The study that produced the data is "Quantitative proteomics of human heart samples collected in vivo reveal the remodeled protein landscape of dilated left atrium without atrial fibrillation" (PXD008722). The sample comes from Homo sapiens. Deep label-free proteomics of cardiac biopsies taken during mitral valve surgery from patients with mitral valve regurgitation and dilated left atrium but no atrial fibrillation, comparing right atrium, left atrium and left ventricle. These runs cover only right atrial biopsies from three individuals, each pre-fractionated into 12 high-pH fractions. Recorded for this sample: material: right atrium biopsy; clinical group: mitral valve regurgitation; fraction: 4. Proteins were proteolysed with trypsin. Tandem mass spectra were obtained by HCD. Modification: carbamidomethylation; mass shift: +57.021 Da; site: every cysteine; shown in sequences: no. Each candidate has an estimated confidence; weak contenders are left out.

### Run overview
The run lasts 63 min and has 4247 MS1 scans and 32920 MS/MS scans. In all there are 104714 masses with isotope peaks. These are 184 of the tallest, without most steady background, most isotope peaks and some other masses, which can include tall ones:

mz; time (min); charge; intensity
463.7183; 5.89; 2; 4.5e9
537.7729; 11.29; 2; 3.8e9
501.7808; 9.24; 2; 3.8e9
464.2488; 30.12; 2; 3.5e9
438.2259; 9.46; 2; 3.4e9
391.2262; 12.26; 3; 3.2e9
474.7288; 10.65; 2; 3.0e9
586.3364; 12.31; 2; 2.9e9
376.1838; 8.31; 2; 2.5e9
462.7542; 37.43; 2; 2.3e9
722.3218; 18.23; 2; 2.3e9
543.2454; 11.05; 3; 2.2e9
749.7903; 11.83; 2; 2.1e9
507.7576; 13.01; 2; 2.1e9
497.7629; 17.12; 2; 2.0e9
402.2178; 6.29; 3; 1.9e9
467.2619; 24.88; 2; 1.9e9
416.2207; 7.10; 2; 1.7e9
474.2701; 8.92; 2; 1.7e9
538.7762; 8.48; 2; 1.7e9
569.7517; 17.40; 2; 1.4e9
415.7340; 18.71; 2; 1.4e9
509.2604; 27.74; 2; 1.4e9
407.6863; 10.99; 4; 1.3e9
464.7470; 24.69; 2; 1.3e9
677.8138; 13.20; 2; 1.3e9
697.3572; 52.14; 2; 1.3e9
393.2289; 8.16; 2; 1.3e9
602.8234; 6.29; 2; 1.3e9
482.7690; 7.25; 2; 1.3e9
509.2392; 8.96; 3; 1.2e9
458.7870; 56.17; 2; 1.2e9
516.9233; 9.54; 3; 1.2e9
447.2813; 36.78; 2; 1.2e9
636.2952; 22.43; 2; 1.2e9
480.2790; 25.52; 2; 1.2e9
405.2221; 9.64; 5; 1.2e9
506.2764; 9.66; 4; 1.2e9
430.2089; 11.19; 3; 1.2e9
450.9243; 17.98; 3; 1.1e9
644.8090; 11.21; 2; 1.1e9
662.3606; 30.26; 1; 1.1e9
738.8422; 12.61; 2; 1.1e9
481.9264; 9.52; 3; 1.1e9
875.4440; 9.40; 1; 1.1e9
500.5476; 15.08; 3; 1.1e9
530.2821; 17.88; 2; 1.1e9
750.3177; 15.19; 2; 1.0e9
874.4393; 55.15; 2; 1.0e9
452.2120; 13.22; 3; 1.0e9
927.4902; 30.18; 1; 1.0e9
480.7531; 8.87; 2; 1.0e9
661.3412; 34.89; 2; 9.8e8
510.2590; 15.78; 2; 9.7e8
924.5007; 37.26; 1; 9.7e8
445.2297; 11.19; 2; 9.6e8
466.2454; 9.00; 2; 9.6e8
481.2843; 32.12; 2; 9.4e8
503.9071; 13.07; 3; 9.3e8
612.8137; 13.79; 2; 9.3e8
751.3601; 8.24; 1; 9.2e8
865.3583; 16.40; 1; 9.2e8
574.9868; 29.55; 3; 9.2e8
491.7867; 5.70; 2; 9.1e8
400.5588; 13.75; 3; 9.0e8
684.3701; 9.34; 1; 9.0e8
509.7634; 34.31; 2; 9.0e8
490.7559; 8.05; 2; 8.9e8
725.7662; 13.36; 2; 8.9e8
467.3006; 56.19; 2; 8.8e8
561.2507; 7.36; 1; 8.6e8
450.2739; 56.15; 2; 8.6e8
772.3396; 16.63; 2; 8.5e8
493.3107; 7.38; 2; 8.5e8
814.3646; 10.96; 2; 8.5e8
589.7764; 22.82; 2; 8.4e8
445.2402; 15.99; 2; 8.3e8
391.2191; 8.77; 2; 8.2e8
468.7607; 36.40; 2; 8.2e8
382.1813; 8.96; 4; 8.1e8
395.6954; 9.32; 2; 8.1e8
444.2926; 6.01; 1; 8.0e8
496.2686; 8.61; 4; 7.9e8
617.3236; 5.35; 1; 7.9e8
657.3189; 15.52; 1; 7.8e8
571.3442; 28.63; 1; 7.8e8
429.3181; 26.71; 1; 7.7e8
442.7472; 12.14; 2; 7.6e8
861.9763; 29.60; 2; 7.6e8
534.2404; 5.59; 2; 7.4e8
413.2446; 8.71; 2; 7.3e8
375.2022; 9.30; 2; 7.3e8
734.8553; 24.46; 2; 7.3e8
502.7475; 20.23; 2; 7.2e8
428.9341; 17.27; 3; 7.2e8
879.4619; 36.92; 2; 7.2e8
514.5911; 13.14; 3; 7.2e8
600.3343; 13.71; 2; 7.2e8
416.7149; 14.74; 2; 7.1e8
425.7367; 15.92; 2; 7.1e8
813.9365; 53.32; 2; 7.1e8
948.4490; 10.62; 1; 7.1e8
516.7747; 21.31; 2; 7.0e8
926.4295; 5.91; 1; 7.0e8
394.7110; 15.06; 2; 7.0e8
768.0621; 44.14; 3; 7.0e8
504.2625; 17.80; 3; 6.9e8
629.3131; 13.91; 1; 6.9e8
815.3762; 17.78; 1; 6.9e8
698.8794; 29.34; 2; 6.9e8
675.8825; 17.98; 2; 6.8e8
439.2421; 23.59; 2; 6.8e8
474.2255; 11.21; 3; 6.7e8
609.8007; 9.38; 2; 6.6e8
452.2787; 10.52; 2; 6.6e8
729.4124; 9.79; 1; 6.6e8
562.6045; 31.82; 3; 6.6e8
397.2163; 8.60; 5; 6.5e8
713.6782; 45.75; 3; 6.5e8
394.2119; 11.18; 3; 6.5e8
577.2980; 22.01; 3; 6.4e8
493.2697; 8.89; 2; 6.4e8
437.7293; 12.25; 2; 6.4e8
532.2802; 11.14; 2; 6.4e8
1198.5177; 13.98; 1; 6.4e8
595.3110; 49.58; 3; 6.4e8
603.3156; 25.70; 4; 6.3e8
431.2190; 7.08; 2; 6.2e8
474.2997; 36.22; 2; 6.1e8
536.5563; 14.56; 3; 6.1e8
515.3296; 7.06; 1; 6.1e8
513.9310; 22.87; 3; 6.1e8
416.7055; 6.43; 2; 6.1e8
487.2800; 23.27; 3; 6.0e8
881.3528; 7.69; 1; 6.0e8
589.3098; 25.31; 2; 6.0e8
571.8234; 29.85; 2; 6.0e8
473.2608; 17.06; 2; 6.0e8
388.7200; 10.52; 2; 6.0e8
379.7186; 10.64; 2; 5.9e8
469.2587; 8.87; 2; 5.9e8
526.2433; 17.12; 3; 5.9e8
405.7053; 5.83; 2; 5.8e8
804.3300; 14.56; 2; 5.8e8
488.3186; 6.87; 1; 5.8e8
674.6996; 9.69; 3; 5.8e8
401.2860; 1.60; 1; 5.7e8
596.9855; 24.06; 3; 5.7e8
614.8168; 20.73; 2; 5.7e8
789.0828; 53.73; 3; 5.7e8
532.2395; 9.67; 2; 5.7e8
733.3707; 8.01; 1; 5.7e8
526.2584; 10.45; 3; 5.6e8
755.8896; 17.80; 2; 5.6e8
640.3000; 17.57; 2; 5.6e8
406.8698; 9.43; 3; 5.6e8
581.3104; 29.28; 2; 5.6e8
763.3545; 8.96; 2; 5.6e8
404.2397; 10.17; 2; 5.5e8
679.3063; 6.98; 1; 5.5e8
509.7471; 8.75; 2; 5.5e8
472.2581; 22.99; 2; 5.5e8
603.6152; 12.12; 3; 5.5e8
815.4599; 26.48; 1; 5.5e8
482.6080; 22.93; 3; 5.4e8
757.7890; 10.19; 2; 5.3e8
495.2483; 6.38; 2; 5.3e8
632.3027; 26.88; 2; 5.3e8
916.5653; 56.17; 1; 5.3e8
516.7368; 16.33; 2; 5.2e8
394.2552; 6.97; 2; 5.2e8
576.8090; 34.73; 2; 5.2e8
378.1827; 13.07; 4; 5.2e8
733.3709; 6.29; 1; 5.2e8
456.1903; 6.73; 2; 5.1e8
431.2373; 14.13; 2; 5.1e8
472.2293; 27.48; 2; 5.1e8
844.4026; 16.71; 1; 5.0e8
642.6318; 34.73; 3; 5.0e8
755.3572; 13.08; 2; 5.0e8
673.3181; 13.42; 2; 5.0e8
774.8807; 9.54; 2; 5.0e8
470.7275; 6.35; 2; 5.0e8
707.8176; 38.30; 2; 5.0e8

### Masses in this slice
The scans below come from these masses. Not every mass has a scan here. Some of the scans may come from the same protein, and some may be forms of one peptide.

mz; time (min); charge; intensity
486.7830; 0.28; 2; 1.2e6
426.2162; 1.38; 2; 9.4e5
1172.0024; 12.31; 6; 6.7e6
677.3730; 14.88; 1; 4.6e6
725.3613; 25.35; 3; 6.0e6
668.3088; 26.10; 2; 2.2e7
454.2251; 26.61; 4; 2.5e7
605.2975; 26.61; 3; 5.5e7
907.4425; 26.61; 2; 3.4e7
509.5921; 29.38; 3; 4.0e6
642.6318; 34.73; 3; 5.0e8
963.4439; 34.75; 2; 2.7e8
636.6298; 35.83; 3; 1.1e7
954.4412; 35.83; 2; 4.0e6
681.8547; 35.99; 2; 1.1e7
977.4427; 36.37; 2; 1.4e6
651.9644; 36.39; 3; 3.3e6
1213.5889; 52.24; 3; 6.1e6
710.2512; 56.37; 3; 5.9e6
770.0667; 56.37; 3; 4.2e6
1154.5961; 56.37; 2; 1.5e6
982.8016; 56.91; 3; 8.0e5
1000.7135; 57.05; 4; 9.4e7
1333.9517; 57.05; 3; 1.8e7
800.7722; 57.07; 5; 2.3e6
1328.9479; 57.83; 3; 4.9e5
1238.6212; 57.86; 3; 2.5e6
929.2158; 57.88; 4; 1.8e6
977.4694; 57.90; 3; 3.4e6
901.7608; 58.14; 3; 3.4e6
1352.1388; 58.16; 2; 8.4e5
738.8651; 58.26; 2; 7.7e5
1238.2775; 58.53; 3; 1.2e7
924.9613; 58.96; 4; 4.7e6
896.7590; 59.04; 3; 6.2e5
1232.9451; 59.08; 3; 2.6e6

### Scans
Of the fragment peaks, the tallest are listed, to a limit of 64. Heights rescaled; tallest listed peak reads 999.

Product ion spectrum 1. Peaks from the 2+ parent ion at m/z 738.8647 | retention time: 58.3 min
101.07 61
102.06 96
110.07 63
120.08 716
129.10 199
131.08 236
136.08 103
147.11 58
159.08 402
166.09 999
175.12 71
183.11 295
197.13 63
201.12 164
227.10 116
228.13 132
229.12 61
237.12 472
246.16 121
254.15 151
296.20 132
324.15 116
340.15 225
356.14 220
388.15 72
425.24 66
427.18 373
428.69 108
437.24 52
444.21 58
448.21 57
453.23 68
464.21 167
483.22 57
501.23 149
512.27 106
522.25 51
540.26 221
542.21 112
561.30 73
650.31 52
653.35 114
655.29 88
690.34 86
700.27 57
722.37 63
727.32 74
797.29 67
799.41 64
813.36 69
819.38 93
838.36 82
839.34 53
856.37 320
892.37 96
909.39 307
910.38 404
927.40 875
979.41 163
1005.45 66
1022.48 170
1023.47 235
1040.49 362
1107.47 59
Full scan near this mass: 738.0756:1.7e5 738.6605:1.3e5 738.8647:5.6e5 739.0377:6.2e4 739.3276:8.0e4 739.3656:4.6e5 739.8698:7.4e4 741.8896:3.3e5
Call: LNGTDPEEAILSAF - 99%
Protein: Myosin regulatory light chain 2, atrial isoform (MYL7, Q01449)
Marked peaks:
ion	m/z
y1	166.09
b9	927.40
immonium F	120.08
y2	237.12
b9-NH3	910.38
int(GT)	159.08
int(PEEA)	427.18
b10	1040.49
b8	856.37
b9-H2O	909.39
int(LS-H2O)	183.11
int(GT-CO)	131.08
b10-NH3	1023.47
int(PEEAI)	540.26
int(PEE)	356.14
b10-H2O	1022.48
int(LS)	201.12
b5	501.23
b2	228.13
y3	324.15
int(PE)	227.10
int(PEEAIL)	653.35
immonium E	102.06
b8-H2O	838.36
b7	727.32
int(NGTD)	388.15
b5-H2O	483.22
b8-NH3	839.34
y4	437.24

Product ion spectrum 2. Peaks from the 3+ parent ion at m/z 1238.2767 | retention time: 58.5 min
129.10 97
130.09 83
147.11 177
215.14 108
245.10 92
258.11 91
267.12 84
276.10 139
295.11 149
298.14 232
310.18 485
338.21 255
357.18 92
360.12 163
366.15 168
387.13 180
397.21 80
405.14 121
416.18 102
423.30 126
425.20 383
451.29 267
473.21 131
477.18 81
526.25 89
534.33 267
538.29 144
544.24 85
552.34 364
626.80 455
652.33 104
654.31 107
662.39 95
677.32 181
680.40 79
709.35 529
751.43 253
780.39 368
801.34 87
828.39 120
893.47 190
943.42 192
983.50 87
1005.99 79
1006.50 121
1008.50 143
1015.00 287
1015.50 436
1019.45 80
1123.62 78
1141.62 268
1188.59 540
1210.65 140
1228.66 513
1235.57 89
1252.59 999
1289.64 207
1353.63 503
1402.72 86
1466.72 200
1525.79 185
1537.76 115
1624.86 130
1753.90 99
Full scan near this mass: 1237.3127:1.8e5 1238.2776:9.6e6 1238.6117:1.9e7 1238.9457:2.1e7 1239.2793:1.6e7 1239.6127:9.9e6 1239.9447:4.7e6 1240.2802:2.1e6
Call: (pyro)-QLLLTQADKFSPAEVEQM(ox)FALTPM(ox)DLAGNIDYK - 99%
Protein: Myosin regulatory light chain 2, atrial isoform (MYL7, Q01449)
Marked peaks:
ion	m/z
y11	1252.59
y11-CH4SO	1188.59
y6	709.35
b11	1228.66
y12	1353.63
y2	310.18
y11^2+	626.80
b18^2+ isotope	1015.50
y3	425.20
y7	780.39
b5	552.34
b18^2+	1015.00
b10	1141.62
b5-H2O	534.33
b4	451.29
b3	338.21
b7	751.43
int(PAE)	298.14
y12-CH4SO	1289.64
y13	1466.72
y8	893.47
b14	1525.79
y12^2+	677.32
int(EQM(ox)-H2O)	387.13
y1	147.11
int(M(ox)FA)	366.15
int(PM(ox)D)	360.12
int(M(ox)F)	295.11
y4	538.29
y9	1008.50
b11-H2O	1210.65
int(QM(ox))	276.10
int(PM(ox)DL)	473.21
b15	1624.86
a4	423.30
b18-NH3^2+	1006.50
int(EQM(ox))	405.14
y14	1537.76
int(LT)	215.14
int(PAEVEQ)	654.31
y5	652.33
int(TQAD)	416.18
b16	1753.90
y1-H2O	129.10
b6-H2O	662.39
int(PM(ox))	245.10
int(VEQ)	357.18
int(EQ)	258.11
y11-NH3	1235.57
int(PAEVE)	526.25
y13-CH4SO	1402.72
int(M(ox)F-CO)	267.12
y1-NH3	130.09
int(PAEV)	397.21
b18-H2O^2+	1005.99
b6	680.40
b10-H2O	1123.62

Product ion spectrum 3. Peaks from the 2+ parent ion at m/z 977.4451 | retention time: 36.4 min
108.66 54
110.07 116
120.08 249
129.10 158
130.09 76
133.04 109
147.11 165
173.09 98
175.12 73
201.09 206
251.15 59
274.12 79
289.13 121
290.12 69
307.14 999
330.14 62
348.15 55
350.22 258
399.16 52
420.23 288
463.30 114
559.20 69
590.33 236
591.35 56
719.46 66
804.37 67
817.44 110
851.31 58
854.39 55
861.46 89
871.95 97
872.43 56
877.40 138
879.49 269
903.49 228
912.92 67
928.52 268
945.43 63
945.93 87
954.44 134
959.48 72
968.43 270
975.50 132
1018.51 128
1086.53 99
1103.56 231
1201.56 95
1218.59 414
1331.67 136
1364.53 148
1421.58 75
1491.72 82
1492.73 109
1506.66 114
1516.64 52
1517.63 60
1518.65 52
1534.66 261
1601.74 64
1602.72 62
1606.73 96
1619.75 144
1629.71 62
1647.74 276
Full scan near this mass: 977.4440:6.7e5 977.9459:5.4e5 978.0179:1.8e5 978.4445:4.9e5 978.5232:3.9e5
Call: EAFS(fo)CIDQNRDGIICK - 90%
Protein: Myosin regulatory light chain 2, atrial isoform (MYL7, Q01449)
Marked peaks:
ion	m/z
y2	307.14
y10	1218.59
y3	420.23
b14	1647.74
parent-H2O^2+	968.43
b13	1534.66
immonium F	120.08
y5	590.33
y9	1103.56
b2	201.09
y1	147.11
y1-H2O	129.10
a14	1619.75
y14^2+	877.40
y11	1331.67
y8	975.50
y2-H2O	289.13
a13	1506.66
immonium C(cam)	133.04
y9-NH3	1086.53
a2	173.09
y13	1606.73
y10-NH3	1201.56
y7	861.46
int(CI)	274.12
y1-NH3	130.09
b12	1421.58
y2-NH3	290.12
y15^2+	912.92
b3-H2O	330.14
b13-NH3	1517.63
b7	851.31
b3	348.15
b13-H2O	1516.64

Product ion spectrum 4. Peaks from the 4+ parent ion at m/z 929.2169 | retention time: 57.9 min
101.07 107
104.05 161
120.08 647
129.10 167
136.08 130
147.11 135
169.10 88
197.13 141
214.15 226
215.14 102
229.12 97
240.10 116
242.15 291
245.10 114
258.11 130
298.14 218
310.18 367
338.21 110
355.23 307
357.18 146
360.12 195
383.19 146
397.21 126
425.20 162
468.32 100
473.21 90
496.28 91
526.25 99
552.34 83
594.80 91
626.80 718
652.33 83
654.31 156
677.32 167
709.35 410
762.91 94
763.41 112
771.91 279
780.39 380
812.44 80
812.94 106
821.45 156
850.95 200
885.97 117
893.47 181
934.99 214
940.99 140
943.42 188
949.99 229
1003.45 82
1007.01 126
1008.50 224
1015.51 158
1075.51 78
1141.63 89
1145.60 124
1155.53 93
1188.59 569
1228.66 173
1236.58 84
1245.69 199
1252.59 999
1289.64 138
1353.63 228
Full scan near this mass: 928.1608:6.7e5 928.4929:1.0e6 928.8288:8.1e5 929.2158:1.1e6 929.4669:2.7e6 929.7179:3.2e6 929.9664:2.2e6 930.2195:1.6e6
Against scan 2, this peptide measures about 1.03 Da heavier. The peaks in common include that scan's y6, y7, y8, y9, y11, y11^2+, y12 and y12^2+. Moved by the same mass, divided by the ion's charge: that scan's b18^2+ to 1015.51.
Call: QLLLTQADKFSPAEVEQMFALTPM(ox)DLAGNIDYK - 99%
Protein: Myosin regulatory light chain 2, atrial isoform (MYL7, Q01449)
Marked peaks:
ion	m/z
y11	1252.59
y11^2+	626.80
immonium F	120.08
y11-CH4SO	1188.59
y6	709.35
y7	780.39
y2	310.18
b3	355.23
b2	242.15
b14^2+	771.91
b17^2+	949.99
y12	1353.63
a2	214.15
y9	1008.50
int(PAE)	298.14
b11	1245.69
int(PM(ox)D)	360.12
y8	893.47
b11-NH3	1228.66
y12^2+	677.32
y1-H2O	129.10
y3	425.20
immonium M	104.05
b18^2+	1015.51
b15^2+	821.45
int(PAEVEQ)	654.31
int(VEQ)	357.18
int(LT-H2O)	197.13
b17-H2O^2+	940.99
y12-CH4SO	1289.64
y1	147.11
immonium Y	136.08
int(EQ)	258.11
int(PAEV)	397.21
b18-NH3^2+	1007.01
b16^2+	885.97
int(EQ-H2O)	240.10
int(PM(ox))	245.10
b14-H2O^2+ isotope	763.41
b3-NH3	338.21
a1	101.07
b15-NH3^2+	812.94
int(LT)	215.14
b4	468.32
int(PAEVE)	526.25
int(EV)	229.12
b14-H2O^2+	762.91
y10	1155.53
y11-CH4SO^2+	594.80
int(PM(ox)DL)	473.21
b10-NH3	1141.63
int(PA)	169.10
y5	652.33
b5-NH3	552.34
b15-H2O^2+	812.44

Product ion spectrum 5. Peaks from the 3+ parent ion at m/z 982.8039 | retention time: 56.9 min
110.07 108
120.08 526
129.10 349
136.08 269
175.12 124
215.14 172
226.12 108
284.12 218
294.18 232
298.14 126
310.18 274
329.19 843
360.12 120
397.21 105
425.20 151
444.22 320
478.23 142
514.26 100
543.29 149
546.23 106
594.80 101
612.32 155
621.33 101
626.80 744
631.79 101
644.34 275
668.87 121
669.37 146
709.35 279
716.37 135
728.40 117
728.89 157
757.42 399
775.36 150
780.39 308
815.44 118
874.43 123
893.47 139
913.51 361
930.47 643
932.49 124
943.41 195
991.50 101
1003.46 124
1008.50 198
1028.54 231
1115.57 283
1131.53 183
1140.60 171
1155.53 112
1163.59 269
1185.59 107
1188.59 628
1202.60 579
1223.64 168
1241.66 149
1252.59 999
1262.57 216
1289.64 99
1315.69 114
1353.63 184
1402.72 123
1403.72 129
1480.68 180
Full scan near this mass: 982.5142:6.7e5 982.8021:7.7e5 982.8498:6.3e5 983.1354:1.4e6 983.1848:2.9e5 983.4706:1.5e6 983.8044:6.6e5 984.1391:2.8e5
Against scan 4, the neutral mass is about 767.45 Da lighter. Recurring here: that scan's y6, y7, y8, y9, y10, y11, y11^2+ and y12. Shifted by that mass, divided by the ion's charge: scan 4's b11 to 478.23 (b4 here), b18^2+ to 631.79 (b11^2+ here).
Call: DKFSPAEVEQMFALTPM(ox)DLAGNIDYK - 98%
Protein: Myosin regulatory light chain 2, atrial isoform (MYL7, Q01449)
Marked peaks:
ion	m/z
y11	1252.59
y11^2+	626.80
y11-CH4SO	1188.59
immonium F	120.08
y1-H2O	129.10
y7	780.39
y6	709.35
y2	310.18
immonium Y	136.08
b11	1262.57
y9	1008.50
y12	1353.63
b10	1131.53
b13	1480.68
y3	425.20
b7	775.36
b4	478.23
y8	893.47
y13-CH4SO isotope	1403.72
int(PAE)	298.14
b9	1003.46
y13-CH4SO	1402.72
b8	874.43
int(PM(ox)D)	360.12
y10	1155.53
b2-H2O	226.12
int(PAEV)	397.21
y11-CH4SO^2+	594.80
b11^2+	631.79
y12-CH4SO	1289.64

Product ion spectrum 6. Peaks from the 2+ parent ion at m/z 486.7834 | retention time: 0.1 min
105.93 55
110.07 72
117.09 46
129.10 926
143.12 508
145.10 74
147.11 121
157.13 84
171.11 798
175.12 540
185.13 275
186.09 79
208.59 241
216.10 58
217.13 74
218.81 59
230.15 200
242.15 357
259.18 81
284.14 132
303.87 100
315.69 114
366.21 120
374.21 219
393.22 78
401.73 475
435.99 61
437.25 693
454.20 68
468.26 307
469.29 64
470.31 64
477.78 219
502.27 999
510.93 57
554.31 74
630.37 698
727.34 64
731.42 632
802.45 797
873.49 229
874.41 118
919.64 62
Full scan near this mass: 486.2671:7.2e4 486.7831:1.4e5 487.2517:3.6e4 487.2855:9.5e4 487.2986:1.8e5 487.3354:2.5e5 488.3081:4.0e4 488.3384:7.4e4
Call: VAATKQAQR - 99%
Protein: Myosin regulatory light chain 2, atrial isoform (MYL7, Q01449)
Marked peaks:
ion	m/z
y4	502.27
b2	171.11
y7	802.45
y5	630.37
y8^2+	437.25
y6	731.42
y1	175.12
a2	143.12
y7^2+	401.73
b3	242.15
y8	873.49
y3	374.21
parent-H2O^2+	477.78
int(TK)	230.15
y6^2+	366.21
y5^2+	315.69

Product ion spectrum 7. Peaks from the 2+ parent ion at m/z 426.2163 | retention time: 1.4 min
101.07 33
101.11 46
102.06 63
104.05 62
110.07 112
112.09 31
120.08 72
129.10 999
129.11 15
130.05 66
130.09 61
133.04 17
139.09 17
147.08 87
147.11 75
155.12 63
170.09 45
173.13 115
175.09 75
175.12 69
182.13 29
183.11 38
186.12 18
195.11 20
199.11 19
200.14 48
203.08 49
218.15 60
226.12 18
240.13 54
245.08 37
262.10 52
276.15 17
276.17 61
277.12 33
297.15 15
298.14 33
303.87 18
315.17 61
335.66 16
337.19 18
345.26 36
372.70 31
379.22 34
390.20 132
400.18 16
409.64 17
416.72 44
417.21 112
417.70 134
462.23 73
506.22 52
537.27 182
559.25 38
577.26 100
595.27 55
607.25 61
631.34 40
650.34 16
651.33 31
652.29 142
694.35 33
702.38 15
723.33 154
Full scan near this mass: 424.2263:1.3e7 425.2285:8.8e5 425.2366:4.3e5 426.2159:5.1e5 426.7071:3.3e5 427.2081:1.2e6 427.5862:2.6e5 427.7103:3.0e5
Call: KAN(deam)FKDQ - 99%
Protein: Enoyl-CoA hydratase, mitochondrial (ECHS1, P30084)
Marked peaks:
ion	m/z
y4	537.27
y6	723.33
y5	652.29
parent-NH3^2+	417.70
y3	390.20
parent-H2O^2+	417.21
y1	147.08
b4	462.23
immonium F	120.08
y1-NH3	130.05
b3	315.17
y2	262.10
int(N(deam)FKD)	506.22
b2	200.14
a1	101.11
b2-NH3	183.11
y2-NH3	245.08
b3-NH3	298.14
immonium Q	101.07
b2-H2O	182.13
b3-H2O	297.15

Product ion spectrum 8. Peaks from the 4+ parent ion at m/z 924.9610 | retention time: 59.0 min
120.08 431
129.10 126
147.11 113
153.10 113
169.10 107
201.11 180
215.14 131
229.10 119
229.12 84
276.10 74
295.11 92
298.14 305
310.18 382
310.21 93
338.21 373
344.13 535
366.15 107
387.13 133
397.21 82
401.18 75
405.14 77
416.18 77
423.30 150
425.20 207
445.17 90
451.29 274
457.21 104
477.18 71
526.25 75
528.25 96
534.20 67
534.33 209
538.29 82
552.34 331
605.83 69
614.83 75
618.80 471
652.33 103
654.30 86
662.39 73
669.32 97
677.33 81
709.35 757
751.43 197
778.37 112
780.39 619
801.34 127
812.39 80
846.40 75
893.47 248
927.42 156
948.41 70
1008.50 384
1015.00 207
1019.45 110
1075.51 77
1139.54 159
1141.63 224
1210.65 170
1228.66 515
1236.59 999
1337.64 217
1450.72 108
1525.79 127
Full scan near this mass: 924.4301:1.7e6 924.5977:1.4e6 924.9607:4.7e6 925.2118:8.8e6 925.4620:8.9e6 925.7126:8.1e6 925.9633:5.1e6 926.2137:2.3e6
Compared with scan 2, this peptide measures about 15.99 Da lighter. Recurring here: that scan's y2, y3, y4, y5, y6, y7, y8 and y9. Shifted by that mass, divided by the ion's charge: scan 2's y11 to 1236.59, y11^2+ to 618.80, y12 to 1337.64, y12^2+ to 669.32, y13 to 1450.72.
Call: (pyro)-QLLLTQADKFSPAEVEQM(ox)FALTPMDLAGNIDYK - 99%
Protein: Myosin regulatory light chain 2, atrial isoform (MYL7, Q01449)
Marked peaks:
ion	m/z
y11	1236.59
y6	709.35
y7	780.39
int(PMD)	344.13
b11	1228.66
y11^2+	618.80
immonium F	120.08
y9	1008.50
y2	310.18
b3	338.21
b5	552.34
int(PAE)	298.14
b4	451.29
y8	893.47
b10	1141.63
y12	1337.64
b5-H2O	534.33
b18^2+	1015.00
y3	425.20
b7	751.43
int(PM-CO)	201.11
b11-H2O	1210.65
y10	1139.54
a4	423.30
int(EQM(ox)-H2O)	387.13
int(LT)	215.14
b14	1525.79
y1-H2O	129.10
int(PM)	229.10
y1	147.11
y13	1450.72
int(M(ox)FA)	366.15
int(PA)	169.10
int(PMDL)	457.21
y5	652.33
y12^2+	669.32
int(PMDLA)	528.25
a3	310.21
int(M(ox)F)	295.11
int(TPMD)	445.17
int(EV)	229.12
int(PAEV)	397.21
y4	538.29
int(TQAD)	416.18
int(EQM(ox))	405.14
b11^2+	614.83
int(PAEVE)	526.25
int(QM(ox))	276.10
b6-H2O	662.39
b11-H2O^2+	605.83

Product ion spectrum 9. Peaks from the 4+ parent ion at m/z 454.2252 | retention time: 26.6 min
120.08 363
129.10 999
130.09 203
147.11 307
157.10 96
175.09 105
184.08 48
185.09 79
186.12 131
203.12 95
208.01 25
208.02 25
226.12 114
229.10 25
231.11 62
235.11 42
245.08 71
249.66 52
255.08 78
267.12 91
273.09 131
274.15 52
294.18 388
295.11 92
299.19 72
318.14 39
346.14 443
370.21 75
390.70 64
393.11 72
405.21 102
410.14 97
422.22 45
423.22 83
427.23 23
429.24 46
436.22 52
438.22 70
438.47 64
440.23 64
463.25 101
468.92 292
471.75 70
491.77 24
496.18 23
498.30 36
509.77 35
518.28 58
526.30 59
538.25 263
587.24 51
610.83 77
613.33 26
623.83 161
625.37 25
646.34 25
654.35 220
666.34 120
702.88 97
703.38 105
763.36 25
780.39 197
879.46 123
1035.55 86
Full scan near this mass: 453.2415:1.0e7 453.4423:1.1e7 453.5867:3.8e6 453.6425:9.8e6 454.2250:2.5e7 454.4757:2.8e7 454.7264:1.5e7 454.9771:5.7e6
Call: M(ox)FDPSGKGVVNKDEFK - 99%
Protein: Myosin regulatory light chain 2, atrial isoform (MYL7, Q01449)
Marked peaks:
ion	m/z
y1-H2O	129.10
b3-CH4SO	346.14
y2	294.18
immonium F	120.08
y1	147.11
y13^3+	468.92
y4	538.25
y12^2+	654.35
y1-NH3	130.09
y6	780.39
int(GK)	186.12
y7	879.46
y5	666.34
y13^2+ isotope	703.38
y3-H2O	405.21
b3	410.14
y13^2+	702.88
int(GV)	157.10
b2	295.11
a2	267.12
y9	1035.55
y3	423.22
int(PS)	185.09
y11^2+	610.83
int(PSGK)	370.21
int(DE)	245.08
parent-CH4SO^4+	438.22
y6^2+	390.70
y7^2+	440.23
parent-CH4SO^4+ isotope	438.47
b2-CH4SO	231.11
int(PSGKGV)	526.30
y9^2+	518.28
b6-CH4SO	587.24
y9-NH3^2+	509.77
y6-NH3	763.36
int(PSGKG)	427.23

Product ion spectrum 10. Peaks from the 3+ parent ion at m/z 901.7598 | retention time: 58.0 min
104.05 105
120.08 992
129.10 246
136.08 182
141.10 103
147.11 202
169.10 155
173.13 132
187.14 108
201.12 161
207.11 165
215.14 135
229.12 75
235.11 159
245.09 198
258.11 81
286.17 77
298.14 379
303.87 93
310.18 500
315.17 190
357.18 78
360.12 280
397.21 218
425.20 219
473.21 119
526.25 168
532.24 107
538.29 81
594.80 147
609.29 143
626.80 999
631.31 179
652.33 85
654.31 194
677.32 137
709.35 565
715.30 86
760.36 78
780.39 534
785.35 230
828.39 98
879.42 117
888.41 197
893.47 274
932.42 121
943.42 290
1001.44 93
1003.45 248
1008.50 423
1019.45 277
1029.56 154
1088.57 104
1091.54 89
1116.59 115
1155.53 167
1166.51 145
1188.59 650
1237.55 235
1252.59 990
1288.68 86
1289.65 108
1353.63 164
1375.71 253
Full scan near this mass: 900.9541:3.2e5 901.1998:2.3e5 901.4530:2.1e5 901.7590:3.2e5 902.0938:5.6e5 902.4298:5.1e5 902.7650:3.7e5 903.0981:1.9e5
Relative to scan 5, the neutral mass is about 243.13 Da lighter. Recurring here: scan 5's y6, y7, y8, y9, y10, y11, y11^2+ and y12. Moved by the same mass: that scan's b8 to 631.31 (b6 here), b10 to 888.41 (b8 here), b11 to 1019.45 (b9 here), b13 to 1237.55 (b11 here).
Call: FSPAEVEQMFALTPM(ox)DLAGNIDYK - 99%
Protein: Myosin regulatory light chain 2, atrial isoform (MYL7, Q01449)
Marked peaks:
ion	m/z
y11^2+	626.80
immonium F	120.08
y11	1252.59
y11-CH4SO	1188.59
y6	709.35
y7	780.39
y2	310.18
y9	1008.50
int(PAE)	298.14
int(PM(ox)D)	360.12
b9	1019.45
y8	893.47
y1-H2O	129.10
b11	1237.55
y3	425.20
int(PAEV)	397.21
y1	147.11
int(PM(ox))	245.09
b8	888.41
int(PAEVEQ)	654.31
immonium Y	136.08
b6	631.31
int(PAEVE)	526.25
y10	1155.53
a2	207.11
y12	1353.63
int(EV-CO)	201.12
b2	235.11
int(PA)	169.10
y11-CH4SO^2+	594.80
b10	1166.51
y12^2+	677.32
int(LT)	215.14
int(PM(ox)DL)	473.21
int(LT-CO)	187.14
b5	532.24
immonium M	104.05
int(PA-CO)	141.10
b9-H2O	1001.44
y10-CH4SO	1091.54
y5	652.33
int(EQ)	258.11
y4	538.29
int(VEQ)	357.18
int(ALT)	286.17
int(EV)	229.12

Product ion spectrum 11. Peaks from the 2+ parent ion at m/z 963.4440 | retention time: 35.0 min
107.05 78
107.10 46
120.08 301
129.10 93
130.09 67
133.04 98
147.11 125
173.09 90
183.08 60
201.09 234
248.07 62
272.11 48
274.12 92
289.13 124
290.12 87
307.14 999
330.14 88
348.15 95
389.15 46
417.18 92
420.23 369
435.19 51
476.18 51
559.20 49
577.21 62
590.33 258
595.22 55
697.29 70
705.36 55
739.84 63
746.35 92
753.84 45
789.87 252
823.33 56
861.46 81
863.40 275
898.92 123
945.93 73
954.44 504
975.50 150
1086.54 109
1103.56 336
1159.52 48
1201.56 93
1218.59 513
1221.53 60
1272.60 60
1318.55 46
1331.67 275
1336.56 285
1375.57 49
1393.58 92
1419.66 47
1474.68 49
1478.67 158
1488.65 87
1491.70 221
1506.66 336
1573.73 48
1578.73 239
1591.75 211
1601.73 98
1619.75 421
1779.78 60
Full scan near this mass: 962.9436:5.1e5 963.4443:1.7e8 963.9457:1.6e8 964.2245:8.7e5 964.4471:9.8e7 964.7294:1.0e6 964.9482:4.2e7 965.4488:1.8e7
Compared with scan 3, the neutral mass is about 28.00 Da lighter. Shared peaks include that scan's y2, y3, y5, y7, y8, y9, y10 and y11. Moved by the same mass: scan 3's b7 to 823.33, b12 to 1393.58, b13 to 1506.66, b14 to 1619.75, y13 to 1578.73.
Call: EAFSCIDQNRDGIICK - 99%
Protein: Myosin regulatory light chain 2, atrial isoform (MYL7, Q01449)
Marked peaks:
ion	m/z
y2	307.14
y10	1218.59
parent-H2O^2+	954.44
b14	1619.75
y3	420.23
y9	1103.56
b13	1506.66
immonium F	120.08
b11	1336.56
y14^2+	863.40
y11	1331.67
y5	590.33
y13^2+	789.87
y13	1578.73
b2	201.09
y12	1491.70
a14	1591.75
a13	1478.67
y8	975.50
y1	147.11
y2-H2O	289.13
y15^2+	898.92
y9-NH3	1086.54
b14-H2O	1601.73
immonium C(cam)	133.04
b3	348.15
y1-H2O	129.10
y10-NH3	1201.56
b12	1393.58
b4-H2O	417.18
int(CI)	274.12
y12^2+	746.35
a2	173.09
b3-H2O	330.14
b13-H2O	1488.65
y2-NH3	290.12
y7	861.46
b12^2+	697.29
y1-NH3	130.09
int(SC)	248.07
b5-H2O	577.21
b10	1221.53
b15	1779.78
b2-H2O	183.08
b7	823.33
b5	595.22
y6	705.36
int(SCID)	476.18
b4	435.19
y12-NH3	1474.68
b12-H2O	1375.57
b11-H2O	1318.55
int(CID)	389.15
b13^2+	753.84

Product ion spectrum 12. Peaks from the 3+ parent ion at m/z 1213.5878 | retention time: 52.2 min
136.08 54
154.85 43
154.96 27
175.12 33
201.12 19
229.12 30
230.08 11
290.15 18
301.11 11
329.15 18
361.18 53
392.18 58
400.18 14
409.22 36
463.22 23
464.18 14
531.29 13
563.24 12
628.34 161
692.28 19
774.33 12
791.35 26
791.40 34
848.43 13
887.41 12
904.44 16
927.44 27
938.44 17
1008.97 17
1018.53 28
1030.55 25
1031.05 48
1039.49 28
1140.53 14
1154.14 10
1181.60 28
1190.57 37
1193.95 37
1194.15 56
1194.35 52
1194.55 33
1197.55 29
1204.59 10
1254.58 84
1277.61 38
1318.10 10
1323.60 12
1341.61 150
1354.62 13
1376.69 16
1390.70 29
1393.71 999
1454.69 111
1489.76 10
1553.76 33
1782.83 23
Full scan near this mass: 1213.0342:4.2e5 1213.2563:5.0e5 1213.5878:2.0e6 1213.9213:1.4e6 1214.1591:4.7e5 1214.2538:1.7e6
Call: none found

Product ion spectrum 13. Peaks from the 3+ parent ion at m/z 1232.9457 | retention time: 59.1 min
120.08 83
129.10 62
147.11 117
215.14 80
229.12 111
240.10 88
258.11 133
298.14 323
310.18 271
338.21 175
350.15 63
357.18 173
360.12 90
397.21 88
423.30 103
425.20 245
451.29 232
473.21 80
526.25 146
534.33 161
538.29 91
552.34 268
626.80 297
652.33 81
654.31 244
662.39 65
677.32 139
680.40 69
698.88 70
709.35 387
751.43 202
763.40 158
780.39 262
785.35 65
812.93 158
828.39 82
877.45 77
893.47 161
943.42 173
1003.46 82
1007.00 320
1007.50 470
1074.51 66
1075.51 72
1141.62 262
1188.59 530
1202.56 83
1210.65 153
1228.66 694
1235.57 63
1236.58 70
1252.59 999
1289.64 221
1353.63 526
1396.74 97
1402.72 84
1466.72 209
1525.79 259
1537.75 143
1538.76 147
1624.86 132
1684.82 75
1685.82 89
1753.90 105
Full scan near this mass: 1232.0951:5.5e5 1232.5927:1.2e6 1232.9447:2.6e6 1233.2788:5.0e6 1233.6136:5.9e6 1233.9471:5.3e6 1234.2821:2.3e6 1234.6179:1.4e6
Same neutral mass as scan 8, in a different charge state and at about the same time. A modification may sit on another residue here, which would move the fragments between the two sites. Shared peaks include that scan's y1, y2, y3, y4, y5, y6, y7 and y8.
Call: (pyro)-QLLLTQADKFSPAEVEQMFALTPM(ox)DLAGNIDYK - 99%
Protein: Myosin regulatory light chain 2, atrial isoform (MYL7, Q01449)
Marked peaks:
ion	m/z
y11	1252.59
b11	1228.66
y11-CH4SO	1188.59
y12	1353.63
b18^2+ isotope	1007.50
y6	709.35
int(PAE)	298.14
b18^2+	1007.00
y11^2+	626.80
y2	310.18
b5	552.34
y7	780.39
b10	1141.62
b14	1525.79
y3	425.20
int(PAEVEQ)	654.31
b4	451.29
y12-CH4SO	1289.64
y13	1466.72
b7	751.43
b3	338.21
int(VEQ)	357.18
b5-H2O	534.33
y8	893.47
b14^2+	763.40
b15^2+	812.93
b11-H2O	1210.65
y14 isotope	1538.76
int(PAEVE)	526.25
y14	1537.75
y12^2+	677.32
int(EQ)	258.11
b15	1624.86
y1	147.11
int(EV)	229.12
b16	1753.90
a4	423.30
b13	1396.74
y4	538.29
int(PM(ox)D)	360.12
b31-NH3^2+	1685.82
int(PAEV)	397.21
int(EQ-H2O)	240.10
y13-CH4SO	1402.72
immonium F	120.08
y5	652.33
int(PM(ox)DL)	473.21
int(LT)	215.14
b16^2+	877.45
y15	1684.82
b13^2+	698.88
y11-NH3 isotope	1236.58
b6	680.40
b6-H2O	662.39
int(MFA)	350.15
y11-NH3	1235.57
y1-H2O	129.10

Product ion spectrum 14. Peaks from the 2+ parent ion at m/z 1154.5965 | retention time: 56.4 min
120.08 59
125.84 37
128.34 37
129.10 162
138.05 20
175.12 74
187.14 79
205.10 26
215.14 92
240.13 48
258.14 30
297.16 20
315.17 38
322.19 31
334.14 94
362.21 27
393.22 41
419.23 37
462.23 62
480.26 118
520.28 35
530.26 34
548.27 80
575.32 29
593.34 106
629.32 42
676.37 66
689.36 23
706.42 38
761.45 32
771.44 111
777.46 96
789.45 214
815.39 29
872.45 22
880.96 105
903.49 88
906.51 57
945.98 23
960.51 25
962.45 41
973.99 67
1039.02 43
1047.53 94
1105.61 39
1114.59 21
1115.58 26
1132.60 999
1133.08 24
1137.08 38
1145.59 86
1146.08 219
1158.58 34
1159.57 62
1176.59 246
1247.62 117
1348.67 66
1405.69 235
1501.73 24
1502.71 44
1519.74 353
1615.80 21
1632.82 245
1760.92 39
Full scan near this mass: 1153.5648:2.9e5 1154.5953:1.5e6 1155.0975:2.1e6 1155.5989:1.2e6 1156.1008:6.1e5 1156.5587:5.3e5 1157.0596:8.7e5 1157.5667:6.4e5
Call: TLFGEKLNGTDPEEAILSAFR - 99%
Protein: Myosin regulatory light chain 2, atrial isoform (MYL7, Q01449)
Marked peaks:
ion	m/z
y10	1132.60
y14	1519.74
b11	1176.59
y15	1632.82
y13	1405.69
parent-NH3^2+	1146.08
b7	789.45
y4	480.26
y11	1247.62
b7-H2O	771.44
y5	593.34
y16^2+	880.96
y7	777.46
y19^2+	1047.53
int(FGE)	334.14
b2	215.14
b8	903.49
parent-H2O^2+	1145.59
b5	548.27
a2	187.14
y1	175.12
y18^2+	973.99
y12	1348.67
b6	676.37
b11-NH3	1159.57
int(FGEK)	462.23
immonium F	120.08
y8	906.51
int(EK-H2O)	240.13
y14-NH3	1502.71
y19-NH3^2+	1039.02
y3	393.22
y16	1760.92
int(GEK)	315.17
y6	706.42
b4	419.23
a5	520.28
b11-H2O	1158.58
b5-H2O	530.26
a7	761.45
y2	322.19
int(EK)	258.14
b3	362.21
y10-H2O isotope	1115.58
int(FG)	205.10
b9	960.51
y14-H2O	1501.73
y16-NH3^2+	872.45
y10-H2O	1114.59
y15-NH3	1615.80
int(GEK-H2O)	297.16

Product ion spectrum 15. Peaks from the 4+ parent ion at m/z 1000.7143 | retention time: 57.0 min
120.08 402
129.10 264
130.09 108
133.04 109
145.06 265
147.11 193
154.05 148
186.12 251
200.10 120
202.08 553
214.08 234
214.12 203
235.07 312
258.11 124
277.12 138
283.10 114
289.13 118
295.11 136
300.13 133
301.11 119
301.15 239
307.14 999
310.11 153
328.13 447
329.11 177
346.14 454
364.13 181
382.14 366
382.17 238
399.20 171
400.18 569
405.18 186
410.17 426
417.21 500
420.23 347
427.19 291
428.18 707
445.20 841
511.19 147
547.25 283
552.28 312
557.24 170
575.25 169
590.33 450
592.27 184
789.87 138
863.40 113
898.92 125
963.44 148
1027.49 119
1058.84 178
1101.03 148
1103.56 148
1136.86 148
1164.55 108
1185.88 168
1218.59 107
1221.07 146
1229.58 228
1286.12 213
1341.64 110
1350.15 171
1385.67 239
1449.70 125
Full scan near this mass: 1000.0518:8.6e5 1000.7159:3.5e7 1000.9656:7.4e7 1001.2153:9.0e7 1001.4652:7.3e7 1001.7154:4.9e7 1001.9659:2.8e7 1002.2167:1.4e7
Against scan 11, this peptide measures about 2073.95 Da heavier. The peaks in common include that scan's y2, y3, y5, y9, y10, y13^2+, y14^2+ and y15^2+.
Call: GSSNVFSM(ox)FEQAQIQEFKEAFSCIDQNRDGIICK - 99%
Protein: Myosin regulatory light chain 2, atrial isoform (MYL7, Q01449)
Marked peaks:
ion	m/z
y2	307.14
b5	445.20
b5-NH3	428.18
int(SN)	202.08
a5	417.21
b4	346.14
y5	590.33
b4-H2O	328.13
immonium F	120.08
int(FSM(ox))	382.14
y3	420.23
int(SM(ox))	235.07
y9^2+	552.28
b5-H2O	427.19
b2	145.06
y1-H2O	129.10
int(NV-CO)	186.12
int(SNV)	301.15
y23^2+	1385.67
b3-H2O	214.08
y20^2+	1229.58
y21^2+	1286.12
int(NV)	214.12
y1	147.11
int(FEQ)	405.18
b6	592.27
int(FSM(ox)-H2O)	364.13
y26^3+	1058.84
b4-NH3	329.11
y22^2+	1350.15
b6-NH3	575.25
y29^3+	1185.88
y28^3+	1136.86
y16^2+	963.44
y9	1103.56
y18^2+	1101.03
int(SM(ox)FE)	511.19
y20-NH3^2+	1221.07
y13^2+	789.87
int(FE)	277.12
int(M(ox)F)	295.11
y15^2+	898.92
y24^2+	1449.70
int(EQ)	258.11
int(QA)	200.10
y17^2+	1027.49
y2-H2O	289.13
y14^2+	863.40
y22-NH3^2+	1341.64
immonium C(cam)	133.04
y1-NH3	130.09
y10	1218.59

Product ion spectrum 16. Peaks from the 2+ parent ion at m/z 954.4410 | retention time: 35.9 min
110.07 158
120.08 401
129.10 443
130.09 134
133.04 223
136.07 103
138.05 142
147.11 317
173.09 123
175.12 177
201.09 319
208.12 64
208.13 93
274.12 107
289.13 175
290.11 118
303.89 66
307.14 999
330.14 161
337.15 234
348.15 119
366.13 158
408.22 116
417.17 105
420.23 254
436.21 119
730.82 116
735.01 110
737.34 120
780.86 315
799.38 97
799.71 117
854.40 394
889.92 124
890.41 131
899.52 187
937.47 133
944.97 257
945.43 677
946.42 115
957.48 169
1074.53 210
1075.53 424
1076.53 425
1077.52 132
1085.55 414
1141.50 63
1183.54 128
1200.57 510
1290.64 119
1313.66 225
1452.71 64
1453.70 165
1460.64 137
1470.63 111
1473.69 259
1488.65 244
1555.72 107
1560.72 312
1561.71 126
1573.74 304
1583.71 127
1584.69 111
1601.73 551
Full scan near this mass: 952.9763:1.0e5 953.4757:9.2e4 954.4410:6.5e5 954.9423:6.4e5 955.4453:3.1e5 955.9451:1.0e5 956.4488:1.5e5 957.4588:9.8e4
Against scan 11, the neutral mass is about 18.01 Da lighter. Shared peaks include scan 11's b2, b3, y1, y2 and y3. Shifted by that mass: that scan's b13 to 1488.65, b14 to 1601.73, y8 to 957.48, y9 to 1085.55, y10 to 1200.57.
Call: EAFSCIDQNRD(-h2o)GIICK - 85%
Protein: Myosin regulatory light chain 2, atrial isoform (MYL7, Q01449)
Marked peaks:
ion	m/z
y2	307.14
parent-H2O^2+	945.43
b14	1601.73
y10	1200.57
y1-H2O	129.10
y9	1085.55
immonium F	120.08
y14^2+	854.40
b2	201.09
y1	147.11
y13^2+	780.86
y13	1560.72
a14	1573.74
y12	1473.69
y3	420.23
b13	1488.65
y11	1313.66
immonium C(cam)	133.04
y2-H2O	289.13
y8	957.48
b3-H2O	330.14
y1-NH3	130.09
y10-NH3	1183.54
y15^2+	889.92
a2	173.09
y12^2+	737.34
b3	348.15
y2-NH3	290.11
b13-H2O	1470.63
int(CI)	274.12
b4-H2O	417.17

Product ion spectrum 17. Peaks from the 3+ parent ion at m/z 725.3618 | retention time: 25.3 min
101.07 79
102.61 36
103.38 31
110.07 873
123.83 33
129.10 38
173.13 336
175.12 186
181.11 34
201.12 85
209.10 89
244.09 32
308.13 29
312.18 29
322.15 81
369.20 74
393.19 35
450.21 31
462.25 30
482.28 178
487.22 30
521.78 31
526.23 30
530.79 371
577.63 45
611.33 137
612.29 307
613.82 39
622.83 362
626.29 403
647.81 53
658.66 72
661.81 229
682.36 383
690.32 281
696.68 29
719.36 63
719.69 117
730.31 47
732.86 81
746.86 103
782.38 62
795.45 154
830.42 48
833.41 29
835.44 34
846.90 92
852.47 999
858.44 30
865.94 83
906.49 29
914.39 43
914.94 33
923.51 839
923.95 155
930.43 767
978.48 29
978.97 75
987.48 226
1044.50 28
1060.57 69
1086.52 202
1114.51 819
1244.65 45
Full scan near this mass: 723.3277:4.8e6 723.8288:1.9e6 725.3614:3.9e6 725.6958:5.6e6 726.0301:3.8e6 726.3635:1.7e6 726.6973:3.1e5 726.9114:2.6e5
Call: SLQDASRGDP(ox)AHAGLAELGHR - 75%
Protein: Pre-B-cell leukemia transcription factor-interacting protein 1 (PBXIP1, Q96AQ6), if the peptide is right
Marked peaks:
ion	m/z
y8	852.47
immonium H	110.07
y9	923.51
b11	1114.51
b9	930.43
b12^2+	626.29
y6	682.36
y10^2+	530.79
y12^2+	622.83
a2	173.13
b14^2+	690.32
b13^2+	661.81
y19^2+	987.48
a11	1086.52
y1	175.12
y4	482.28
y7	795.45
y5	611.33
parent-NH3^3+	719.69
b15^2+	746.86
b17^2+	846.90
int(AH)	209.10
b2	201.12
y17^2+	865.94
int(P(ox)AH)	322.15
immonium Q	101.07
y19-NH3^2+	978.97
y3	369.20
y19^3+	658.66
y10	1060.57
parent-H2O^3+	719.36
b16^2+	782.38
y16^2+	830.42
y12	1244.65
y12-H2O^2+	613.82
int(P(ox)AHA)	393.19
y8-NH3	835.44
int(AH-CO)	181.11
y18-NH3^2+	914.94
int(QD)	244.09
y10-H2O^2+	521.78
int(P(ox)AHAG)	450.21
y9^2+	462.25
y2	312.18
y19-H2O^2+	978.48

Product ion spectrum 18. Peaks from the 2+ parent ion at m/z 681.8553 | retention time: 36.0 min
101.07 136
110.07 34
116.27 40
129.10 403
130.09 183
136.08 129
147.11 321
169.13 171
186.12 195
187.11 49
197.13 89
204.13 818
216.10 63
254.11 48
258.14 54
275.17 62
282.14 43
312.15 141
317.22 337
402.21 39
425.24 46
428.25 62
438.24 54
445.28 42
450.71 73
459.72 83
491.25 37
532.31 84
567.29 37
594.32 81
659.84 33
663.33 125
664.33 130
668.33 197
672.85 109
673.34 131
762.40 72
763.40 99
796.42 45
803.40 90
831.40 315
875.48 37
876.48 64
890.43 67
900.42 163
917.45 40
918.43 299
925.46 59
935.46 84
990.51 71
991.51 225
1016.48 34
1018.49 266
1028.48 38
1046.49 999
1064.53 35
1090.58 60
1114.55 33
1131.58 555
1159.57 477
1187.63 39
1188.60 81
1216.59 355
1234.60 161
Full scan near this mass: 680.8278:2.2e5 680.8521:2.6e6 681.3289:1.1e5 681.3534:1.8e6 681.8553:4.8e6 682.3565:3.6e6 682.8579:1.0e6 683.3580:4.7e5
Call: AD(-h2o)LRETYSQLGK - 85%
Protein: Myosin regulatory light chain 2, atrial isoform (MYL7, Q01449)
Marked peaks:
ion	m/z
b9	1046.49
y2	204.13
a10	1131.58
b10	1159.57
y1-H2O	129.10
b11	1216.59
y3	317.22
y1	147.11
b7	831.40
b8	918.43
a9	1018.49
b6	668.33
y2-H2O	186.12
y1-NH3	130.09
b8-H2O	900.42
immonium Q	101.07
parent-NH3^2+	673.34
immonium Y	136.08
parent-H2O^2+	672.85
a7	803.40
y5	532.31
b8^2+	459.72
a11	1188.60
b8-H2O^2+	450.71
a8	890.43
int(SQ)	216.10
y4-NH3	428.25
y8	925.46
b4	438.24
y2-NH3	187.11
y7	796.42
b3	282.14
y4	445.28
b9-H2O	1028.48
b5	567.29
y9-NH3	1064.53

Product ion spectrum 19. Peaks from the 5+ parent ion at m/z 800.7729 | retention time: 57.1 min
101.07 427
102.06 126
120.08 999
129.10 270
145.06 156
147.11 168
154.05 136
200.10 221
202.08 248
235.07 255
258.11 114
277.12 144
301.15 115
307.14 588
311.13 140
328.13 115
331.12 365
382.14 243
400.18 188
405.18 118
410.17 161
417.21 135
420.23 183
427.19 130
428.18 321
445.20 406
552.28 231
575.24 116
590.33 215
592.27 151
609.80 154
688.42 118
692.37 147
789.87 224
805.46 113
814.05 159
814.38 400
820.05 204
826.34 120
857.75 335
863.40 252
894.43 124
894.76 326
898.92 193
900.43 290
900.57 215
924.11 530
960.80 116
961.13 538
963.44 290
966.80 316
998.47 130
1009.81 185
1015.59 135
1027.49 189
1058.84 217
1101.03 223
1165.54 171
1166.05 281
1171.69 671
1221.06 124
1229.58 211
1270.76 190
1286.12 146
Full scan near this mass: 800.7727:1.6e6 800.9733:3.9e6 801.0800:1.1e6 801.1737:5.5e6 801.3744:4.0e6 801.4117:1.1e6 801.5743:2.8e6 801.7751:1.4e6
Same neutral mass as scan 15, in a different charge state and at about the same time. Shared peaks include that scan's y14^2+, y15^2+, y16^2+, y17^2+, y18^2+, y20^2+, y21^2+ and y26^3+.
Call: GSSNVFSM(ox)FEQAQIQEFKEAFSCIDQNRDGIICK - 99%
Protein: Myosin regulatory light chain 2, atrial isoform (MYL7, Q01449)
Marked peaks:
ion	m/z
immonium F	120.08
y2	307.14
y23^3+	924.11
immonium Q	101.07
b5	445.20
y21^3+	857.75
b5-NH3	428.18
y24^3+	966.80
y16^2+	963.44
y22^3+	900.43
y19^2+ isotope	1166.05
y1-H2O	129.10
int(SM(ox))	235.07
y14^2+	863.40
int(SN)	202.08
int(FSM(ox))	382.14
y9^2+	552.28
y13^2+	789.87
y18^2+	1101.03
int(QA)	200.10
y26^3+	1058.84
y5	590.33
y20^2+	1229.58
y20^3+	820.05
y15^2+	898.92
y17^2+	1027.49
y25^3+	1009.81
y3	420.23
y19^2+	1165.54
y1	147.11
b2	145.06
y10^2+	609.80
b6	592.27
y21^2+	1286.12
int(FE)	277.12
a5	417.21
b5-H2O	427.19
immonium E	102.06
y20-NH3^2+	1221.06
b8	826.34
int(FEQ)	405.18
b6-NH3	575.24
int(SNV)	301.15
b4-H2O	328.13
int(EQ)	258.11

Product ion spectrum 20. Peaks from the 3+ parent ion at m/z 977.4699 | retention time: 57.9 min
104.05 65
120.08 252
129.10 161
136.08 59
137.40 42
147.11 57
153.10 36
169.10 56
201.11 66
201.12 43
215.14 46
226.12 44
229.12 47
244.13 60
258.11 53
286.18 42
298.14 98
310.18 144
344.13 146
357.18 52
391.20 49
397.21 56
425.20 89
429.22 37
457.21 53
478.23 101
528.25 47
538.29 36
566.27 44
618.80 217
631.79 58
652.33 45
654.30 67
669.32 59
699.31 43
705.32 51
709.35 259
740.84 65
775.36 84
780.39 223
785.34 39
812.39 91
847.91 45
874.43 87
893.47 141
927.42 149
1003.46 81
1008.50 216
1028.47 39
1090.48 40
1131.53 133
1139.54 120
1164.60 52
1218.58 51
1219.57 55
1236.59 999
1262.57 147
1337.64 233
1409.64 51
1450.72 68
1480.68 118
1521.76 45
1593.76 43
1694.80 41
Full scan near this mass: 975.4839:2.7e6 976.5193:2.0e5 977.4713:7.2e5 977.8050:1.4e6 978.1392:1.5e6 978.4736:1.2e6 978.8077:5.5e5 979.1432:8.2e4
Compared with scan 5, this peptide measures about 16.00 Da lighter. Shared peaks include scan 5's b11^2+, b13, y2, y3, y6, y7, y8 and y9. Shifted by that mass, divided by the ion's charge: that scan's y10 to 1139.54, y11 to 1236.59, y11^2+ to 618.80, y12 to 1337.64.
Call: DKFSPAEVEQMFALTPMDLAGNIDYK - 99%
Protein: Myosin regulatory light chain 2, atrial isoform (MYL7, Q01449)
Marked peaks:
ion	m/z
y11	1236.59
y6	709.35
immonium F	120.08
y12	1337.64
y7	780.39
y11^2+	618.80
y9	1008.50
y1-H2O	129.10
b11	1262.57
int(PMD)	344.13
y2	310.18
y8	893.47
b10	1131.53
y10	1139.54
b13	1480.68
b4	478.23
int(PAE)	298.14
y3	425.20
b8	874.43
b7	775.36
b9	1003.46
y13	1450.72
int(PAEVEQ)	654.30
b13^2+	740.84
immonium M	104.05
b2	244.13
y12^2+	669.32
immonium Y	136.08
b11^2+	631.79
y1	147.11
int(PAEV)	397.21
int(PA)	169.10
y11-NH3	1219.57
int(EQ)	258.11
int(PMDL)	457.21
int(VEQ)	357.18
y11-H2O	1218.58
b12	1409.64
b12^2+	705.32
b3	391.20
int(EV)	229.12
int(PMDLA)	528.25
int(LT)	215.14
b15^2+	847.91
y14	1521.76
y5	652.33
b2-H2O	226.12
b10^2+	566.27
int(EV-CO)	201.12
b14	1593.76
int(ALT)	286.18
b15	1694.80
y4	538.29

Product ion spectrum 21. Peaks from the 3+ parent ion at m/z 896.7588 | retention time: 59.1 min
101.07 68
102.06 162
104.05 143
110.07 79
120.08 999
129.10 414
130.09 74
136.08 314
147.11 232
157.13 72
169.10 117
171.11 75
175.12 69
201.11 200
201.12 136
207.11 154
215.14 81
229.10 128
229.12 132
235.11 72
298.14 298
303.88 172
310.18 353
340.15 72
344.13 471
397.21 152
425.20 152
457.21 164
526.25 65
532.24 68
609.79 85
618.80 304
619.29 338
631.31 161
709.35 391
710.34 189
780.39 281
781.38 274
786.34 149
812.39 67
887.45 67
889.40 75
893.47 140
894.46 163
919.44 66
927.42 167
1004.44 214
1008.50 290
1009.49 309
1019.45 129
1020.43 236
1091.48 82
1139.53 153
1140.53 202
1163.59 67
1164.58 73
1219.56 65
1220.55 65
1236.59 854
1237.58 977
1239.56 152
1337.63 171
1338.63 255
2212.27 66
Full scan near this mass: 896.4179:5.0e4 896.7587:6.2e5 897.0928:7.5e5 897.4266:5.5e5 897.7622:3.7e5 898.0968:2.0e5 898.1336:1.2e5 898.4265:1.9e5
Relative to scan 10, this peptide measures about 15.00 Da lighter. The peaks in common include that scan's b6, y1, y2, y3, y6, y7, y8 and y9.
Call: FSPAEVEQ(deam)MFALTPMDLAGNIDYK - 95%
Protein: Myosin regulatory light chain 2, atrial isoform (MYL7, Q01449)
Marked peaks:
ion	m/z
immonium F	120.08
y11	1236.59
int(PMD)	344.13
y1-H2O	129.10
y6	709.35
y2	310.18
y11^2+ isotope	619.29
immonium Y	136.08
y9 isotope	1009.49
y11^2+	618.80
int(PAE)	298.14
y9	1008.50
y7	780.39
y12 isotope	1338.63
b9	1020.43
y1	147.11
y10 isotope	1140.53
int(PM-CO)	201.11
y12	1337.63
int(PMDL)	457.21
immonium E	102.06
b6	631.31
a2	207.11
y10	1139.53
int(PAEV)	397.21
y3	425.20
immonium M	104.05
y8	893.47
int(EV-CO)	201.12
int(EV)	229.12
int(PM)	229.10
int(PA)	169.10
y11-H2O^2+	609.79
int(LT)	215.14
b8	889.40
y1-NH3	130.09
b2	235.11
b5	532.24
y11-NH3	1219.56
int(PAEVE)	526.25

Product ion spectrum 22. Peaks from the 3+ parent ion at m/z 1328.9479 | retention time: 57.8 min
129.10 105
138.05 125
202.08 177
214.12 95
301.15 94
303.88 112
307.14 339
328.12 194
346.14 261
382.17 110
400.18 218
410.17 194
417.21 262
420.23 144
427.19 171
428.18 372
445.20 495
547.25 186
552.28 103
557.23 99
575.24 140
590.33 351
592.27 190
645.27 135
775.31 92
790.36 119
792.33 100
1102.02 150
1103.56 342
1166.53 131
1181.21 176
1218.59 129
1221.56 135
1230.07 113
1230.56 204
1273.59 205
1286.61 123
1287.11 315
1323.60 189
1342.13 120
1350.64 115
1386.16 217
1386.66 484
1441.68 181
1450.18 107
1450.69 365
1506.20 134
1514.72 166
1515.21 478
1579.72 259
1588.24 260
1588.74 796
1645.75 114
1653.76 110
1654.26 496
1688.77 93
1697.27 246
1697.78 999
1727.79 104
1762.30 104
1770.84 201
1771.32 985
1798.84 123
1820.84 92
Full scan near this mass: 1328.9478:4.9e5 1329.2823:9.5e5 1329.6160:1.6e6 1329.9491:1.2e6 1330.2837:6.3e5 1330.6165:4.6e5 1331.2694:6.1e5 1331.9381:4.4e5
Call: no peptide assigned

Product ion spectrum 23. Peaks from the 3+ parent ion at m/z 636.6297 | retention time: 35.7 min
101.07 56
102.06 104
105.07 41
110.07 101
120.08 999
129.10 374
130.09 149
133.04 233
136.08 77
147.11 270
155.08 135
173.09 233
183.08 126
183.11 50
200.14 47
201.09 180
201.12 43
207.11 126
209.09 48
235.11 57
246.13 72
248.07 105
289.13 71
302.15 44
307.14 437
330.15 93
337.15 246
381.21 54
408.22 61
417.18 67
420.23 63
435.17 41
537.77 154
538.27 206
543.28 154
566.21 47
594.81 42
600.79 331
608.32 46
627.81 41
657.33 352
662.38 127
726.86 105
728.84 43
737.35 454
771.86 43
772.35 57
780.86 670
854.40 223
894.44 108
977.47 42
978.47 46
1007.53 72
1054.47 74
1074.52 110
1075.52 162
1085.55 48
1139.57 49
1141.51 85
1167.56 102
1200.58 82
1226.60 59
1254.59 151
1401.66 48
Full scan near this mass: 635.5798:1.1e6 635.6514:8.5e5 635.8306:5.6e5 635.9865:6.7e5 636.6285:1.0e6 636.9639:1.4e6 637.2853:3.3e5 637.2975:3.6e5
Same neutral mass as scan 16, in a different charge state and at about the same time. Shared peaks include scan 16's y1, y2, y3, y9, y10, y12^2+, y13^2+ and y14^2+.
Call: EAFSCIDQNRD(-h2o)GIICK - 80%
Protein: Myosin regulatory light chain 2, atrial isoform (MYL7, Q01449), if the peptide is right
Marked peaks:
ion	m/z
immonium F	120.08
y13^2+	780.86
y12^2+	737.35
y2	307.14
y1-H2O	129.10
y11^2+	657.33
y10^2+	600.79
y1	147.11
a2	173.09
immonium C(cam)	133.04
y14^2+	854.40
b2	201.09
y9^2+	543.28
y1-NH3	130.09
b2-H2O	183.08
int(FS-CO)	207.11
int(SC)	248.07
a1	102.06
b3-H2O	330.15
y10	1200.58
y2-H2O	289.13
b4-H2O	417.18
y3	420.23
int(FS)	235.11
y13-NH3^2+	772.35
immonium Q	101.07
int(D(-h2o)GII)	381.21
y9	1085.55
y13-H2O^2+	771.86
y12-NH3^2+	728.84

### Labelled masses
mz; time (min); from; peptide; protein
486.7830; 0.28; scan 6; VAATKQAQR; MYL7
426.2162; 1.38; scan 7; KAN(deam)FKDQ; ECHS1
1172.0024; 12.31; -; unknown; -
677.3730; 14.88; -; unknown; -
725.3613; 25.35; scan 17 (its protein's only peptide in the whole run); SLQDASRGDP(ox)AHAGLAELGHR (uncertain); PBXIP1, if the peptide is right (rests on one peptide)
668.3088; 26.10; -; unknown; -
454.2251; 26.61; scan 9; M(ox)FDPSGKGVVNKDEFK; MYL7
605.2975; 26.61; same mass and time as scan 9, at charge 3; M(ox)FDPSGKGVVNKDEFK; MYL7
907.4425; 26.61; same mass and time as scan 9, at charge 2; M(ox)FDPSGKGVVNKDEFK; MYL7
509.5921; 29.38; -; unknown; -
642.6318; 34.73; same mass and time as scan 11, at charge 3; EAFSCIDQNRDGIICK; MYL7
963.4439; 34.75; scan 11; EAFSCIDQNRDGIICK; MYL7
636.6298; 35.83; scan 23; EAFSCIDQNRD(-h2o)GIICK (uncertain); MYL7, if the peptide is right
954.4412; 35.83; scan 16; EAFSCIDQNRD(-h2o)GIICK; MYL7
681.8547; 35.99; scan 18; AD(-h2o)LRETYSQLGK; MYL7
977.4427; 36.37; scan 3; EAFS(fo)CIDQNRDGIICK; MYL7
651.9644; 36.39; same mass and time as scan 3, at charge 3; EAFS(fo)CIDQNRDGIICK; MYL7
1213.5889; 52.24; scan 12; unknown; -
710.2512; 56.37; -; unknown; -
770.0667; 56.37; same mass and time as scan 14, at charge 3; TLFGEKLNGTDPEEAILSAFR; MYL7
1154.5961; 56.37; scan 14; TLFGEKLNGTDPEEAILSAFR; MYL7
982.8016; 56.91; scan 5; DKFSPAEVEQMFALTPM(ox)DLAGNIDYK; MYL7
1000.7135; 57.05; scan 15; GSSNVFSM(ox)FEQAQIQEFKEAFSCIDQNRDGIICK; MYL7
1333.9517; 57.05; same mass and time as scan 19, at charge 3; GSSNVFSM(ox)FEQAQIQEFKEAFSCIDQNRDGIICK; MYL7
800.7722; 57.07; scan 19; GSSNVFSM(ox)FEQAQIQEFKEAFSCIDQNRDGIICK; MYL7
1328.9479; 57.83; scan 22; unknown; -
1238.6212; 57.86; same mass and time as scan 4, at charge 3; QLLLTQADKFSPAEVEQMFALTPM(ox)DLAGNIDYK; MYL7
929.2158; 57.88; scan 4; QLLLTQADKFSPAEVEQMFALTPM(ox)DLAGNIDYK; MYL7
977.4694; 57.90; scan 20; DKFSPAEVEQMFALTPMDLAGNIDYK; MYL7
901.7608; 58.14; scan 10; FSPAEVEQMFALTPM(ox)DLAGNIDYK; MYL7
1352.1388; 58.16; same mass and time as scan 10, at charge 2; FSPAEVEQMFALTPM(ox)DLAGNIDYK; MYL7
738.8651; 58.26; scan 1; LNGTDPEEAILSAF; MYL7
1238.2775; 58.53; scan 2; (pyro)-QLLLTQADKFSPAEVEQM(ox)FALTPM(ox)DLAGNIDYK; MYL7
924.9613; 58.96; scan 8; (pyro)-QLLLTQADKFSPAEVEQM(ox)FALTPMDLAGNIDYK; MYL7
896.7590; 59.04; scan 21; FSPAEVEQ(deam)MFALTPMDLAGNIDYK; MYL7
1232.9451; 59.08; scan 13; (pyro)-QLLLTQADKFSPAEVEQMFALTPM(ox)DLAGNIDYK; MYL7

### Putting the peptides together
- Scans 1, 2, 3, 4, 5, 6, 8, 9, 10, 11, 13, 14, 15, 16, 18, 19, 20 and 21: 10 peptides of Myosin regulatory light chain 2, atrial isoform (MYL7, Q01449). These scans cover residues 12-66 and 92-161 of its 175 residues. Scan 23 may belong here too.